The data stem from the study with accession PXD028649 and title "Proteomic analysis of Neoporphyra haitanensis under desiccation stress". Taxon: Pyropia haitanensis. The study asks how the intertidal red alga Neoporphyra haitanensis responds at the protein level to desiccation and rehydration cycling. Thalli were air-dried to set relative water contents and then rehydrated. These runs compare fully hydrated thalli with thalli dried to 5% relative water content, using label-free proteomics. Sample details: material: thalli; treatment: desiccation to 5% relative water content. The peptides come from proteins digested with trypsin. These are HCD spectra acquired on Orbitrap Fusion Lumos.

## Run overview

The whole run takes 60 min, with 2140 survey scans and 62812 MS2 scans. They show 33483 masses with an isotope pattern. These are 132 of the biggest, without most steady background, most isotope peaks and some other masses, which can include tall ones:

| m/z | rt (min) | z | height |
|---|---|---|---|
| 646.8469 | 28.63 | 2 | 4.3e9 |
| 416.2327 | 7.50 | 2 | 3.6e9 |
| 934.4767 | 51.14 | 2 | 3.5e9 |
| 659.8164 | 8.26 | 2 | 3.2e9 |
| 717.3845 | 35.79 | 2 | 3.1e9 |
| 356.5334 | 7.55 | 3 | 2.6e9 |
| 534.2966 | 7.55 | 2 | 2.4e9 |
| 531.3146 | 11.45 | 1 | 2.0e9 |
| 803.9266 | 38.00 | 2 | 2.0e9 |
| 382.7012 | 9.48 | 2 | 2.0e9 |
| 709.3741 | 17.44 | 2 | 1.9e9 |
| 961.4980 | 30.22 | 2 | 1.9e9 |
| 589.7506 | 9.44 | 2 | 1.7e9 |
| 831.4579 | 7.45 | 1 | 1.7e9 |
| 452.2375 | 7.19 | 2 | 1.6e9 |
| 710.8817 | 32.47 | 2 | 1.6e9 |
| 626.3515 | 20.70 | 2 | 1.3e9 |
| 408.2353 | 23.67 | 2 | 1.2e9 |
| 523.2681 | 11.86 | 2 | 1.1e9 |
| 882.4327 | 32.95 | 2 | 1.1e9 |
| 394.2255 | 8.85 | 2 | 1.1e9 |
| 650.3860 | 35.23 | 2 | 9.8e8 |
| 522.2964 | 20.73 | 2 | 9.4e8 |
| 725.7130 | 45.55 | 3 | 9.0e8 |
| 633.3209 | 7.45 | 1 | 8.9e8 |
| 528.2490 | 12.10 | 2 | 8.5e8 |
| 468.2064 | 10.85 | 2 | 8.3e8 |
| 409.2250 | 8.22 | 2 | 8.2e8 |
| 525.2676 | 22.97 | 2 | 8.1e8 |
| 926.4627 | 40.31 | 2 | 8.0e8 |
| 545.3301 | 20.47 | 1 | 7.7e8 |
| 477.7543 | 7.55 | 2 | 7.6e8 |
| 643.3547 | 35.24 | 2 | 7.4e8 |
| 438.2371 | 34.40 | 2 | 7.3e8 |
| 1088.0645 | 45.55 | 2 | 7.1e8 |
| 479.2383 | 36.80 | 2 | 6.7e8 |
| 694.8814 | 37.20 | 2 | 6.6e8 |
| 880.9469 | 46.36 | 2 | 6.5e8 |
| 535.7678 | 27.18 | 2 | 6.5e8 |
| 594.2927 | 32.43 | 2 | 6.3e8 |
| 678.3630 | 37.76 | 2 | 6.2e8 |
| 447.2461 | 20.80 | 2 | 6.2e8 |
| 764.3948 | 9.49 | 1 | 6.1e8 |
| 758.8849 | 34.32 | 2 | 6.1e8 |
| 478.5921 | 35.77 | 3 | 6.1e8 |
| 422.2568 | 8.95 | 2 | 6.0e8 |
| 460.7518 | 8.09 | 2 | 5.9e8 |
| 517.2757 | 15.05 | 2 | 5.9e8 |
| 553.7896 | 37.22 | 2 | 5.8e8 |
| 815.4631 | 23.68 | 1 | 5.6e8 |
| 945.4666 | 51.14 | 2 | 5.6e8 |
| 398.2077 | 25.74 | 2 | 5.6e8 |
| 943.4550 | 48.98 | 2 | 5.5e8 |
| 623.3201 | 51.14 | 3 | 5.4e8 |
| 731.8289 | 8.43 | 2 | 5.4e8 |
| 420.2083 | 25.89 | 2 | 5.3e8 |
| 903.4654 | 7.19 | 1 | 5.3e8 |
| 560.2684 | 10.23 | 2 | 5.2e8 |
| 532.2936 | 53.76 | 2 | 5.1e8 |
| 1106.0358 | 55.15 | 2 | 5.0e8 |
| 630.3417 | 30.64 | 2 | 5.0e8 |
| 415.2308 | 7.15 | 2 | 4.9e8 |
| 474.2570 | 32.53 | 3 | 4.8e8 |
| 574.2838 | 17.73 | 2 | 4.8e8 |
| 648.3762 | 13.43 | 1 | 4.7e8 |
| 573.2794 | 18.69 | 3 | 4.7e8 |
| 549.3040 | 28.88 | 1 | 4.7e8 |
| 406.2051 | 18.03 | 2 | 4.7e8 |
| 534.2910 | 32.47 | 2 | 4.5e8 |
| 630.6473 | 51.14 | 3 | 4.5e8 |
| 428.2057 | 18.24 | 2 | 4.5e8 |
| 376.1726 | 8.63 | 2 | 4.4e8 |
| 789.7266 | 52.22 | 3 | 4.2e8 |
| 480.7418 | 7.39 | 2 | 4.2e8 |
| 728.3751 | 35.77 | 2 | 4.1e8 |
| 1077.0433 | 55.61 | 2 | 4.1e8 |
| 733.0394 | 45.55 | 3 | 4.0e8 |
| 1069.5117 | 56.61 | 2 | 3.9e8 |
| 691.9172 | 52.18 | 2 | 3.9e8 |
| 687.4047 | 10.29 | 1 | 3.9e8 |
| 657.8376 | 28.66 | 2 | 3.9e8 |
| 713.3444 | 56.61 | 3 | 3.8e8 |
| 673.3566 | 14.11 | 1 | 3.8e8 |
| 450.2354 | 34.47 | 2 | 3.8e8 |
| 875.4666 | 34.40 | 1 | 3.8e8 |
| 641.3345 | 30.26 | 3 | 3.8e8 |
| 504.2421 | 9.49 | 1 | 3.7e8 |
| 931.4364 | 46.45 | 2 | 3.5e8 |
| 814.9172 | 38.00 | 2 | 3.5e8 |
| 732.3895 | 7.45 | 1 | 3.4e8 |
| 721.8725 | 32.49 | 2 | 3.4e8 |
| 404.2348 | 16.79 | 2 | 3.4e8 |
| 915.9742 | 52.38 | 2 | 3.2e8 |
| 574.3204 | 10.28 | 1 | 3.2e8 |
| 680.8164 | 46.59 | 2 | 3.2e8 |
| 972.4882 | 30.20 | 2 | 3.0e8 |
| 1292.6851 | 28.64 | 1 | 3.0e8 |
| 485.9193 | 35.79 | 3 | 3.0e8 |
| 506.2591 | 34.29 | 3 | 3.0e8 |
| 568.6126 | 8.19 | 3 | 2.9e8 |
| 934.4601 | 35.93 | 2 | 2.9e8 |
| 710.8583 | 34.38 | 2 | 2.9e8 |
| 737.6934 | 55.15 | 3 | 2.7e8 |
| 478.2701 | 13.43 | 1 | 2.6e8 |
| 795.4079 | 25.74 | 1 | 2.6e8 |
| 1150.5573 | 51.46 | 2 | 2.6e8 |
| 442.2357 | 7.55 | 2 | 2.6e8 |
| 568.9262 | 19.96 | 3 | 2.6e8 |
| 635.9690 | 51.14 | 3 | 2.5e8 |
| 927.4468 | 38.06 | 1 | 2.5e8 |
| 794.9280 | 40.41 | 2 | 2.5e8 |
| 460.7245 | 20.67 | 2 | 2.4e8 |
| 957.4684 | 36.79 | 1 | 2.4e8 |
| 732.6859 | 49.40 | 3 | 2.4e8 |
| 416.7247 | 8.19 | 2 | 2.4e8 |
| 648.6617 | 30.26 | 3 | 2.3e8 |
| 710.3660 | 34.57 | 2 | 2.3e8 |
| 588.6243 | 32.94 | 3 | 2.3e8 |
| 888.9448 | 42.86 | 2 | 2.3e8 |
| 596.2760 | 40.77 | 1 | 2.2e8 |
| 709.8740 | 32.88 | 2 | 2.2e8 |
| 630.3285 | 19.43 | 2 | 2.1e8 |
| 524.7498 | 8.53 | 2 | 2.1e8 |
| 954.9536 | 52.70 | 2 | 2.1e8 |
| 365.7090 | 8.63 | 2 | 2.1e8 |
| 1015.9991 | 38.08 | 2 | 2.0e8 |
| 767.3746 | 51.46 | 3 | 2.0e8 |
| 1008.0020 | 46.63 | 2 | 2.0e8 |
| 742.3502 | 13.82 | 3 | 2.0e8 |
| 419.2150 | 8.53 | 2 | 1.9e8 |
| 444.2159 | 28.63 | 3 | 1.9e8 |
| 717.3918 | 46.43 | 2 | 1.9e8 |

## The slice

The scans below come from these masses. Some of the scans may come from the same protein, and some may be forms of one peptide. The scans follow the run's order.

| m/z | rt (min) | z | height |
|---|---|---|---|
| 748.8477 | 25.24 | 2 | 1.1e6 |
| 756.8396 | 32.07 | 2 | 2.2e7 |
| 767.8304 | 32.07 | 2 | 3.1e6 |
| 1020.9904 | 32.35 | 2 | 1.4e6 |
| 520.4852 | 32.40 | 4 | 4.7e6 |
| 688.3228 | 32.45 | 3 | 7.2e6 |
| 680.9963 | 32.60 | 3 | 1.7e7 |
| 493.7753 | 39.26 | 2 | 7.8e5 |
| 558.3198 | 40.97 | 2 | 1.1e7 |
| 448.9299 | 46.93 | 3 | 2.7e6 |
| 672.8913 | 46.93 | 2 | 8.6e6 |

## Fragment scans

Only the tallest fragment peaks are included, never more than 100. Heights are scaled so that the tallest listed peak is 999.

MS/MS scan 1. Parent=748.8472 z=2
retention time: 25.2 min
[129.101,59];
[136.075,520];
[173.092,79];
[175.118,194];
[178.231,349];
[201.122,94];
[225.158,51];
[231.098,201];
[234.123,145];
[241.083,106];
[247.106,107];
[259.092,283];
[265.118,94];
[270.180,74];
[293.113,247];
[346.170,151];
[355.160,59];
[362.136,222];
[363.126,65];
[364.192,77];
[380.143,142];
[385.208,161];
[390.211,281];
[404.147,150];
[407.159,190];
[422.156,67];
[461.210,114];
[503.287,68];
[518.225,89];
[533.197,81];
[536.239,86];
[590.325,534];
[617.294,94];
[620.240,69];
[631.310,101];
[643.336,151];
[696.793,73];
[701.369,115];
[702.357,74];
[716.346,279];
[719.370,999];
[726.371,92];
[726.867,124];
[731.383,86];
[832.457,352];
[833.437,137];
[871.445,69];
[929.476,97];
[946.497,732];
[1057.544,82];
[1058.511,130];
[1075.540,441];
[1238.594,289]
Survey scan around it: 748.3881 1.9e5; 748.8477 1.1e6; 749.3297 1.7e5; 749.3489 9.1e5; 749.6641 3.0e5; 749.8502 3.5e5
ID: EEYENIESISQR (0.99)
Source protein: Chaperone protein dnaK (dnaK, Q06W39, Pyropia haitanensis)
Peak labels: 175.12 [y1]; 390.21 [y3]; 503.29 [y4]; 590.33 [y5]; 719.37 [y6]; 832.46 [y7]; 946.50 [y8]; 1075.54 [y9]; 1238.59 [y10]; 259.09 [b2]; 422.16 [b3]; 701.37 [y6-18]; 929.48 [y8-17]; 1057.54 [y9-18]; 1058.51 [y9-17]; 241.08 [b2-18]; 404.15 [b3-18]; 533.20 [b4-18]; 231.10 [a2]; 201.12 [int(SI)]; 265.12 [int(EY-28)]; 293.11 [int(EY)]; 407.16 [int(YEN)]; 136.08 [immonium Y]

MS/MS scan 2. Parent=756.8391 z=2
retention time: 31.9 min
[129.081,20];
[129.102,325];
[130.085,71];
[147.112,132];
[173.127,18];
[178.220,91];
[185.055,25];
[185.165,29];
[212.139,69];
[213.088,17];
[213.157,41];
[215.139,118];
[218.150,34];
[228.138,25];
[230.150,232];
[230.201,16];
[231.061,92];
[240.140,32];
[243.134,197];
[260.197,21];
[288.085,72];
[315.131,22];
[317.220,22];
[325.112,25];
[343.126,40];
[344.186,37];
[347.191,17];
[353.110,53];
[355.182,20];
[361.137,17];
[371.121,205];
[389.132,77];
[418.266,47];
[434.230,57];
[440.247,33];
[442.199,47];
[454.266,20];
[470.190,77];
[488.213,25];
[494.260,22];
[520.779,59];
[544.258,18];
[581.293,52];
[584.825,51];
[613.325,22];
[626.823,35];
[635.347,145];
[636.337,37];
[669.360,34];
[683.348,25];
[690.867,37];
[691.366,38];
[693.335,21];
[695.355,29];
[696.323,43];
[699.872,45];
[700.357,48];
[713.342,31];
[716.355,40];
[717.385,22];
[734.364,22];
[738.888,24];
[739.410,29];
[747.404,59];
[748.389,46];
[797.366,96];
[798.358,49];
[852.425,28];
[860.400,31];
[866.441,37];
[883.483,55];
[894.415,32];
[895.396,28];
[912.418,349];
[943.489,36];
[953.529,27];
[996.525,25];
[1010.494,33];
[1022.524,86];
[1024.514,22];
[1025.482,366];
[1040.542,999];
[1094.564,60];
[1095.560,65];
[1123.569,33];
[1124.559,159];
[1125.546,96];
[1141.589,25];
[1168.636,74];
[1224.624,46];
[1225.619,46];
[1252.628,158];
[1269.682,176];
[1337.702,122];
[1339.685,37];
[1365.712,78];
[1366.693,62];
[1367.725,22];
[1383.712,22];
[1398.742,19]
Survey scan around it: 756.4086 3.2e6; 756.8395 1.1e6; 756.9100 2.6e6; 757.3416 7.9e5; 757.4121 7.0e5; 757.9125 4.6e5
ID: DDGTVIDTDFSEAK (0.99)
Source protein: Chaperone protein dnaK (dnaK, Q06W39, Pyropia haitanensis)
Peak labels: 147.11 [y1]; 218.15 [y2]; 347.19 [y3]; 434.23 [y4]; 581.29 [y5]; 696.32 [y6]; 797.37 [y7]; 1025.48 [y9]; 1124.56 [y10]; 1225.62 [y11]; 231.06 [b2]; 288.09 [b3]; 389.13 [b4]; 129.10 [y1-18]; 130.09 [y1-17]; 371.12 [b4-18]; 470.19 [b5-18]; 361.14 [a4]

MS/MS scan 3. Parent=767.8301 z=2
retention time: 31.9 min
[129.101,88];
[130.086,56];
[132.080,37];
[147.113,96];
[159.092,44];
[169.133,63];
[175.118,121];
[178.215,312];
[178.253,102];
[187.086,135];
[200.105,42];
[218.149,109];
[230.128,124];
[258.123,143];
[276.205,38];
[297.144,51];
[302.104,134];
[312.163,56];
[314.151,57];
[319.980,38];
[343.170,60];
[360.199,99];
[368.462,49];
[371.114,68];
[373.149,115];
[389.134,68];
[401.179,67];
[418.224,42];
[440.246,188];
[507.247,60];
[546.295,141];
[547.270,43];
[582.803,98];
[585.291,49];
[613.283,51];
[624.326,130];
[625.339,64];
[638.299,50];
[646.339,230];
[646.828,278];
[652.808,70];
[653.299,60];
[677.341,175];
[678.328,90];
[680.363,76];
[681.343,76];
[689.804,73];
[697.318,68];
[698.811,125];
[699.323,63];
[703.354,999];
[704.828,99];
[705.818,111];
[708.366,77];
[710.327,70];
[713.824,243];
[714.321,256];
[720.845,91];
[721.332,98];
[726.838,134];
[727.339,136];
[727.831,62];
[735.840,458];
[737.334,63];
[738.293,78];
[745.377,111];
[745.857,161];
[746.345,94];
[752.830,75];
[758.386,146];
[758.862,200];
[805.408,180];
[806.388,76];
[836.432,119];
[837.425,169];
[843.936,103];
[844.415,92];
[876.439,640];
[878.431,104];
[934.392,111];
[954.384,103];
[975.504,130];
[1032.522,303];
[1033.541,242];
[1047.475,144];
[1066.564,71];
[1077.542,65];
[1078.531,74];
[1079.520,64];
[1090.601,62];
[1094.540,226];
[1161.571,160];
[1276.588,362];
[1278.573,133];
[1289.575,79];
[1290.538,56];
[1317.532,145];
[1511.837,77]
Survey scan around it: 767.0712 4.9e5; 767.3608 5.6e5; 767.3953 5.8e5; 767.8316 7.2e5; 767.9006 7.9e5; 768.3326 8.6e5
ID: DDGTVIDTDFSEAK with a sodium ion in place of a proton (+21.982 Da) (unlocalised) (0.40)
Source protein: Chaperone protein dnaK (dnaK, Q06W39, Pyropia haitanensis), if the peptide is right
Peak labels: 147.11 [y1]; 218.15 [y2]; 934.39 [y8]; 1047.48 [y9]; 652.81 [y12^2]; 710.33 [y13^2]; 389.13 [b4]; 738.29 [b7]; 954.38 [b9]; 1317.53 [b12]; 130.09 [y1-17]; 678.33 [y6-18]; 371.11 [b4-18]

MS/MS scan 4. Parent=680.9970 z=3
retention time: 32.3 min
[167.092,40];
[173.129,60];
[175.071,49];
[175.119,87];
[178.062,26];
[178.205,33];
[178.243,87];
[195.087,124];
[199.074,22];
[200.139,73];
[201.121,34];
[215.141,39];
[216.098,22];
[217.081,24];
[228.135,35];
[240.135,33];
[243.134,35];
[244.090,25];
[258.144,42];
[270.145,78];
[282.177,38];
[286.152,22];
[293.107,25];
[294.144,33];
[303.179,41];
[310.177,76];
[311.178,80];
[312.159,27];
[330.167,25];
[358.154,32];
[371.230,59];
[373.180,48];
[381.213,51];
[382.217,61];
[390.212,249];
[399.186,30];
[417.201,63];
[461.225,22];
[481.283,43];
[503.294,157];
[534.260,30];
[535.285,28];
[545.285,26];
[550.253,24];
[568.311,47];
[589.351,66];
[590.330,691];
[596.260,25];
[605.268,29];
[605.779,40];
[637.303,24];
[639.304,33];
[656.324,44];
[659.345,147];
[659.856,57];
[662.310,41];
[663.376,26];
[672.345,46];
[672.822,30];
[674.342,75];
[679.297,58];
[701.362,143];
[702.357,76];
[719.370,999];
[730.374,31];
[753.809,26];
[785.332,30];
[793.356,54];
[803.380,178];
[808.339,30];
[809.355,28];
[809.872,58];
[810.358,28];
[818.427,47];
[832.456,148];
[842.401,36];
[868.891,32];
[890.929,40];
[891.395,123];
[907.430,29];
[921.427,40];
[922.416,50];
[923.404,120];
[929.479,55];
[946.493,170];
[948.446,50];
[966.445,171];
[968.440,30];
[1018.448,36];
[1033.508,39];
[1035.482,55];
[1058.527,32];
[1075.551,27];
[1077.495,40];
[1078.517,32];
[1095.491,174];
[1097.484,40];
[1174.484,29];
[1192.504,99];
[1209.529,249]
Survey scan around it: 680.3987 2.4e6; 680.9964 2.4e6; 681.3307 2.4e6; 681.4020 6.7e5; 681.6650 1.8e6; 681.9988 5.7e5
Relative to scan 1, the neutral mass is about 544.29 Da heavier. The peaks in common include scan 1's y1, y3, y4, y5, y6, y7, y8 and y9. Moved by the same mass: that scan's b2 to 803.38 (b7 here), b3 to 966.45 (b8 here).
ID: SSLEKEEYENIESISQR (0.99)
Source protein: Chaperone protein dnaK (dnaK, Q06W39, Pyropia haitanensis)
Peak labels: 175.12 [y1]; 303.18 [y2]; 390.21 [y3]; 503.29 [y4]; 590.33 [y5]; 719.37 [y6]; 832.46 [y7]; 946.49 [y8]; 1075.55 [y9]; 175.07 [b2]; 417.20 [b4]; 545.29 [b5]; 674.34 [b6]; 803.38 [b7]; 966.45 [b8]; 1095.49 [b9]; 1209.53 [b10]; 605.27 [b10^2]; 286.15 [y2-17]; 373.18 [y3-17]; 701.36 [y6-18]; 929.48 [y8-17]; 1058.53 [y9-17]; 868.89 [y14-17^2]; 270.15 [b3-18]; 399.19 [b4-18]; 656.32 [b6-18]; 948.45 [b8-18]; 1192.50 [b10-17]; 596.26 [b10-18^2]; 200.14 [int(NI-28)]; 215.14 [int(LE-28)]; 216.10 [int(SQ)]; 217.08 [int(ES)]; 228.14 [int(NI)]; 240.14 [int(EK-18)]; 243.13 [int(LE)]; 258.14 [int(EK)]; 312.16 [int(SLE-18)]; 330.17 [int(SLE)]; 371.23 [int(LEK)]; 550.25 [int(KEEY)]

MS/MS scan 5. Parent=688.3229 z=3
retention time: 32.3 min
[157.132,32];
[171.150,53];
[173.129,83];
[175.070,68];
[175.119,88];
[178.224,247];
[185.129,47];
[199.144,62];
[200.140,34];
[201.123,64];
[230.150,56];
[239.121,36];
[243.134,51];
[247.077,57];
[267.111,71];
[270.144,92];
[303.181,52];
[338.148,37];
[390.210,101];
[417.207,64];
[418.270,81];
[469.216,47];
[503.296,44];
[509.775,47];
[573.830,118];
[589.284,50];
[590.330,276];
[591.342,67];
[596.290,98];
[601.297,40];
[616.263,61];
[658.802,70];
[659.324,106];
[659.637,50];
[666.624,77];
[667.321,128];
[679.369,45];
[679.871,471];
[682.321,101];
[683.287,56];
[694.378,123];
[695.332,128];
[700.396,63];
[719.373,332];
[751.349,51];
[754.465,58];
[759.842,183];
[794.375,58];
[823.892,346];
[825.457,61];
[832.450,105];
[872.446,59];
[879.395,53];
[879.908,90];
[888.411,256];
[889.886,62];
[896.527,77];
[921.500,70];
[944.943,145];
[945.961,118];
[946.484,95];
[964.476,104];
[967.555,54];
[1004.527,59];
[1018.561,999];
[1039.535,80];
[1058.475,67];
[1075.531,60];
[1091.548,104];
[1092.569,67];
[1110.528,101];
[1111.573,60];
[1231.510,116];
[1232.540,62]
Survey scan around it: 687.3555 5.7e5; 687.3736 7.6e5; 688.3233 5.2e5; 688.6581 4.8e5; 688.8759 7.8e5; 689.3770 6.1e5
Relative to scan 4, the neutral mass is about 21.98 Da heavier. The peaks in common include that scan's y2, y3, y4, y5, y6, y7, y8 and y9. Moved by the same mass, divided by the ion's charge: that scan's b10 to 1231.51, b10^2 to 616.26.
ID: SSLEKEEYENIESISQR and a sodium ion in place of a proton (+21.982 Da), position not fixed by the fragments (0.90)
Source protein: Chaperone protein dnaK (dnaK, Q06W39, Pyropia haitanensis)
Peak labels: 175.12 [y1]; 303.18 [y2]; 390.21 [y3]; 503.30 [y4]; 590.33 [y5]; 719.37 [y6]; 832.45 [y7]; 946.48 [y8]; 1075.53 [y9]; 759.84 [y12^2]; 823.89 [y13^2]; 888.41 [y14^2]; 175.07 [b2]; 1231.51 [b10]; 616.26 [b10^2]; 944.94 [b16^2]; 879.40 [y14-18^2]; 879.91 [y14-17^2]; 270.14 [b3-18]; 682.32 [prec-18^3]

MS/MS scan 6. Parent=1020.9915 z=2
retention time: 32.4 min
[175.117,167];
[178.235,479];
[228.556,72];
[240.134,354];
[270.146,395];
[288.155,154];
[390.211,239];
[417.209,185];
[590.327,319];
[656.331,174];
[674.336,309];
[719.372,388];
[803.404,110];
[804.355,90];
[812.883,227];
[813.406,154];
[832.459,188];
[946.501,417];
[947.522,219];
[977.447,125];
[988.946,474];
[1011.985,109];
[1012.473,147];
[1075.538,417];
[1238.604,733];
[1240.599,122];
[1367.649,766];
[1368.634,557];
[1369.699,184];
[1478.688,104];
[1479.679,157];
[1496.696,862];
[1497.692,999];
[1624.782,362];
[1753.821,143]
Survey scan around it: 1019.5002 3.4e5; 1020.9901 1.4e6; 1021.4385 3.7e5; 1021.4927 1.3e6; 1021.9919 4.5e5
The same neutral mass as scan 4, in a different charge state and at about the same time. Recurring here: that scan's b6, y1, y3, y5, y6, y7, y8 and y9.
ID: SSLEKEEYENIESISQR (0.99)
Source protein: Chaperone protein dnaK (dnaK, Q06W39, Pyropia haitanensis)
Peak labels: 175.12 [y1]; 390.21 [y3]; 590.33 [y5]; 719.37 [y6]; 832.46 [y7]; 946.50 [y8]; 1075.54 [y9]; 1238.60 [y10]; 1367.65 [y11]; 1496.70 [y12]; 1624.78 [y13]; 812.88 [y13^2]; 1753.82 [y14]; 288.16 [b3]; 674.34 [b6]; 1478.69 [y12-18]; 1479.68 [y12-17]; 270.15 [b3-18]; 656.33 [b6-18]; 1011.99 [prec-18^2]; 1012.47 [prec-17^2]; 1497.69 [y12 13C]

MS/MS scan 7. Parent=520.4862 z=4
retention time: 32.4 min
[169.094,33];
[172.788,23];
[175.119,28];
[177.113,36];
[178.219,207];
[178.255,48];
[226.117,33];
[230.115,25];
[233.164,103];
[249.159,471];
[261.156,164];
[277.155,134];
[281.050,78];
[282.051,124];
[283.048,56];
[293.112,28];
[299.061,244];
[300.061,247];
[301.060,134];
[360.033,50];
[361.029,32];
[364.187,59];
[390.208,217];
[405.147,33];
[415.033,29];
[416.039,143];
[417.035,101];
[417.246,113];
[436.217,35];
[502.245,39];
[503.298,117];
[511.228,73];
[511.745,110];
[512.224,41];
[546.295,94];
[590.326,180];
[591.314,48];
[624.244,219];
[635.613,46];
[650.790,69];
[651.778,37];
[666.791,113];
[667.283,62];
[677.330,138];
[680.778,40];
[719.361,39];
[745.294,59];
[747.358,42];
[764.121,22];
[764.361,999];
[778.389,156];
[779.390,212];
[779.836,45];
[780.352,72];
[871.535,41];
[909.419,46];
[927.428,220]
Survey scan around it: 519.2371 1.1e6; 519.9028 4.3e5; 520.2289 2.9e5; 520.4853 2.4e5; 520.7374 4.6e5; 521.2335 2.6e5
ID: SSLEKEEYENIESISQR and a calcium ion in place of two protons (+37.947 Da), position not fixed by the fragments (0.40)
Source protein: Chaperone protein dnaK (dnaK, Q06W39, Pyropia haitanensis), if the peptide is right
Peak labels: 175.12 [y1]; 390.21 [y3]; 503.30 [y4]; 590.33 [y5]; 719.36 [y6]; 635.61 [y15^3]; 624.24 [b10^2]; 680.78 [b11^2]; 745.29 [b12^2]

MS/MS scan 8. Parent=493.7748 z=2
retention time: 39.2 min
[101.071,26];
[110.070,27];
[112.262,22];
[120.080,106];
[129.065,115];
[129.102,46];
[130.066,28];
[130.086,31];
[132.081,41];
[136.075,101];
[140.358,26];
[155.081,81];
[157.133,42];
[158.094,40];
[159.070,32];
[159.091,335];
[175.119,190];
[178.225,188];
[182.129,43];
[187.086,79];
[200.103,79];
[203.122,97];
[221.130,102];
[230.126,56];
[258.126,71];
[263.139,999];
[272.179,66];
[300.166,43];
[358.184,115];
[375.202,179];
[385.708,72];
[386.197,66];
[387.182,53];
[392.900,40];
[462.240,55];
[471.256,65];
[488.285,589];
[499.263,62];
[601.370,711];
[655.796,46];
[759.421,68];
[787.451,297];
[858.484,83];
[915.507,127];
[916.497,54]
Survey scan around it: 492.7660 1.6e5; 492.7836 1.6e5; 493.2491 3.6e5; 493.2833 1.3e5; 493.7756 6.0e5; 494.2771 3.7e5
ID: AGAWLLAER (0.99)
Source protein: Uncharacterized protein (I4F81_005778, A0ACC3C092, Pyropia yezoensis)
Peak labels: 175.12 [y1]; 375.20 [y3]; 488.29 [y4]; 601.37 [y5]; 787.45 [y6]; 858.48 [y7]; 915.51 [y8]; 129.07 [b2]; 200.10 [b3]; 499.26 [b5]; 158.09 [y1-17]; 471.26 [y4-17]; 385.71 [y6-17^2]; 101.07 [a2]; 258.13 [int(AW)]; 159.09 [immonium W]; 130.07 [b2 13C]

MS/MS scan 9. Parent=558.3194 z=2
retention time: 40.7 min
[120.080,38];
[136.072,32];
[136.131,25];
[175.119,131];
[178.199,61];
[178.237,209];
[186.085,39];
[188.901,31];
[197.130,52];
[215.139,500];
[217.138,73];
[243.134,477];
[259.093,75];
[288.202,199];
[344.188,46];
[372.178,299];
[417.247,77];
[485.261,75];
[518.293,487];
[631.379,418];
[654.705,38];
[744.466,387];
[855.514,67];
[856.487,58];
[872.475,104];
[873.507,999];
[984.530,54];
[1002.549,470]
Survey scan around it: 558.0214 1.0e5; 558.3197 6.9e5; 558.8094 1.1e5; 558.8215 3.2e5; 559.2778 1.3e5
ID: IEELITELR (0.99)
Source protein: Chaperone protein dnaK (dnaK, Q06W39, Pyropia haitanensis)
Peak labels: 175.12 [y1]; 288.20 [y2]; 417.25 [y3]; 518.29 [y4]; 631.38 [y5]; 744.47 [y6]; 873.51 [y7]; 1002.55 [y8]; 243.13 [b2]; 372.18 [b3]; 485.26 [b4]; 856.49 [y7-17]; 984.53 [y8-18]; 215.14 [a2]; 259.09 [int(EE)]

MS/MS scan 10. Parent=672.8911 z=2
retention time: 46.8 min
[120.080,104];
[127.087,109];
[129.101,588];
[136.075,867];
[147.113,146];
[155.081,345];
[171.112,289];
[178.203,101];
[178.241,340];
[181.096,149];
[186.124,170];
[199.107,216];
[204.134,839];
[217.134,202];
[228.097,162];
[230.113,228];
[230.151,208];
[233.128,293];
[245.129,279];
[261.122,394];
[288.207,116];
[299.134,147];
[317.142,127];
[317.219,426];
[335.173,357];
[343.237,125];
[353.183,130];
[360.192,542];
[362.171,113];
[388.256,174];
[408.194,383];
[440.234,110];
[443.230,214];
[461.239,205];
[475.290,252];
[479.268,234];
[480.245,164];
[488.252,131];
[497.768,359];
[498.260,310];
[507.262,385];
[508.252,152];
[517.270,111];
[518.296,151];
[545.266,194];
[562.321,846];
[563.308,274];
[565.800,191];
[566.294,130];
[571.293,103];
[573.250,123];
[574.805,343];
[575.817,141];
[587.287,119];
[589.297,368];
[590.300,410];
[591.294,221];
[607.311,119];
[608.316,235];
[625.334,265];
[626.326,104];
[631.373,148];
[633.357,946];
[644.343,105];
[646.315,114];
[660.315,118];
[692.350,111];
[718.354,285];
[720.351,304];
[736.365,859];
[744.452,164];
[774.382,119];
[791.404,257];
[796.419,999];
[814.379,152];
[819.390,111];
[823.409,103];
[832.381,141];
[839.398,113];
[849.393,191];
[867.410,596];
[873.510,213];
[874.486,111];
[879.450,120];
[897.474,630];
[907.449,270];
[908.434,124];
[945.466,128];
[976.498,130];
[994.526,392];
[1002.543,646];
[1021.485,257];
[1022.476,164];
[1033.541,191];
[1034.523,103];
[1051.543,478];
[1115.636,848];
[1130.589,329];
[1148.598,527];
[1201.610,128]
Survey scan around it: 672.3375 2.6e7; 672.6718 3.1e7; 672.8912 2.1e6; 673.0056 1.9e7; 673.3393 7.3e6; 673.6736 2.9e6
Against scan 9, this peptide measures about 229.14 Da heavier. Recurring here: that scan's y2, y4, y5, y6, y7 and y8.
ID: TKIEELITELR (0.90)
Source protein: Chaperone protein dnaK (dnaK, Q06W39, Pyropia haitanensis)
Peak labels: 288.21 [y2]; 518.30 [y4]; 631.37 [y5]; 744.45 [y6]; 873.51 [y7]; 1002.54 [y8]; 1115.64 [y9]; 230.15 [b2]; 343.24 [b3]
Probably mixed in: FPYVTQMPGPTYASSAIGK (3+, m/z 672.34): 147.11 [y1]; 204.13 [y2]; 245.13 [b2]; 317.22 [y3]; 388.26 [y4]; 408.19 [b3]; 475.29 [y5]; 507.26 [b4]; 562.32 [y6]; 633.36 [y7]; 736.37 [b6]; 796.42 [y8]; 867.41 [b7]; 897.47 [y9]; 994.53 [y10]; 1021.49 [b9]; 1051.54 [y11]; 1148.60 [y12]

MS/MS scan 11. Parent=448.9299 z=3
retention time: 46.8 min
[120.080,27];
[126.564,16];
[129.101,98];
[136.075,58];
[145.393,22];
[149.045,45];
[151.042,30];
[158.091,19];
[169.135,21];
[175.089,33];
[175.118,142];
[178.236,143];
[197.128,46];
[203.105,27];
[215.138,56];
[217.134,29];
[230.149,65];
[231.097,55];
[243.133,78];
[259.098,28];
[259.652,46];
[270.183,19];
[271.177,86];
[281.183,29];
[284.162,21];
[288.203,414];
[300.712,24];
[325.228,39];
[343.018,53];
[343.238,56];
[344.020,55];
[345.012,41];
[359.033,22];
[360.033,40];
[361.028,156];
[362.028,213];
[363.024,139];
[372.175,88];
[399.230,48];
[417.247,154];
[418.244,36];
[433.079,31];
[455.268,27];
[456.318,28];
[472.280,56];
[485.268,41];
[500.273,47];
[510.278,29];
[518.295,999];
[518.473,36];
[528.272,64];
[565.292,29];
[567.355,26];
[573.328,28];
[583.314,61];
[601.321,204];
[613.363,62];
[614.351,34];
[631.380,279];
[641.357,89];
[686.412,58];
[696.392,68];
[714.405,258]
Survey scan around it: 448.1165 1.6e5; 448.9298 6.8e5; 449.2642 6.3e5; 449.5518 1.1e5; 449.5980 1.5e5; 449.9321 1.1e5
Same neutral mass as scan 10, in a different charge state and at about the same time. Shared peaks include scan 10's b2, b3, y2, y4 and y5.
ID: TKIEELITELR (0.99)
Source protein: Chaperone protein dnaK (dnaK, Q06W39, Pyropia haitanensis)
Peak labels: 175.12 [y1]; 288.20 [y2]; 417.25 [y3]; 518.30 [y4]; 259.65 [y4^2]; 631.38 [y5]; 230.15 [b2]; 343.24 [b3]; 472.28 [b4]; 601.32 [b5]; 714.41 [b6]; 158.09 [y1-17]; 271.18 [y2-17]; 399.23 [y3-18]; 613.36 [y5-18]; 614.35 [y5-17]; 325.23 [b3-18]; 583.31 [b5-18]; 696.39 [b6-18]; 573.33 [a5]; 686.41 [a6]; 197.13 [int(IT-18)]; 203.11 [int(TE-28)]; 215.14 [int(IT)]; 231.10 [int(TE)]; 243.13 [int(IE)]; 372.18 [int(IEE)]; 500.27 [int(KIEE)]

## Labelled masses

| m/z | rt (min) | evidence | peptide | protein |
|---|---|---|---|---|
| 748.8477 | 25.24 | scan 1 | EEYENIESISQR | dnaK |
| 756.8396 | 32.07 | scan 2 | DDGTVIDTDFSEAK | dnaK |
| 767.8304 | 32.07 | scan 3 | DDGTVIDTDFSEAK plus a sodium ion in place of a proton (+21.982 Da), site not determined (only a guess) | dnaK, if the peptide is right |
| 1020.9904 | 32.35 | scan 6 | SSLEKEEYENIESISQR | dnaK |
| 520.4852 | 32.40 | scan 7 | SSLEKEEYENIESISQR with a calcium ion in place of two protons (+37.947 Da); the site is not settled (only a guess) | dnaK, if the peptide is right |
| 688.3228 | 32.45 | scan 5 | SSLEKEEYENIESISQR + a sodium ion in place of a proton (+21.982 Da) (site open) | dnaK |
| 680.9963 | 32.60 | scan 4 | SSLEKEEYENIESISQR | dnaK |
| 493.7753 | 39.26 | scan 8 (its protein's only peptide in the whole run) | AGAWLLAER | Uncharacterized protein (A0ACC3C092) (rests on one peptide) |
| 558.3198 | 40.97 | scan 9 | IEELITELR | dnaK |
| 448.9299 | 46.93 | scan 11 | TKIEELITELR | dnaK |
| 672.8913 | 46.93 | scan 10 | TKIEELITELR | dnaK |

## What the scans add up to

- Scans 1, 2, 4, 5, 6, 9, 10 and 11: 5 peptides of Chaperone protein dnaK (dnaK, Q06W39, Pyropia haitanensis). These scans cover residues 557-584 and 608-621 of its 621 residues. Scans 3 and 7 may belong here too.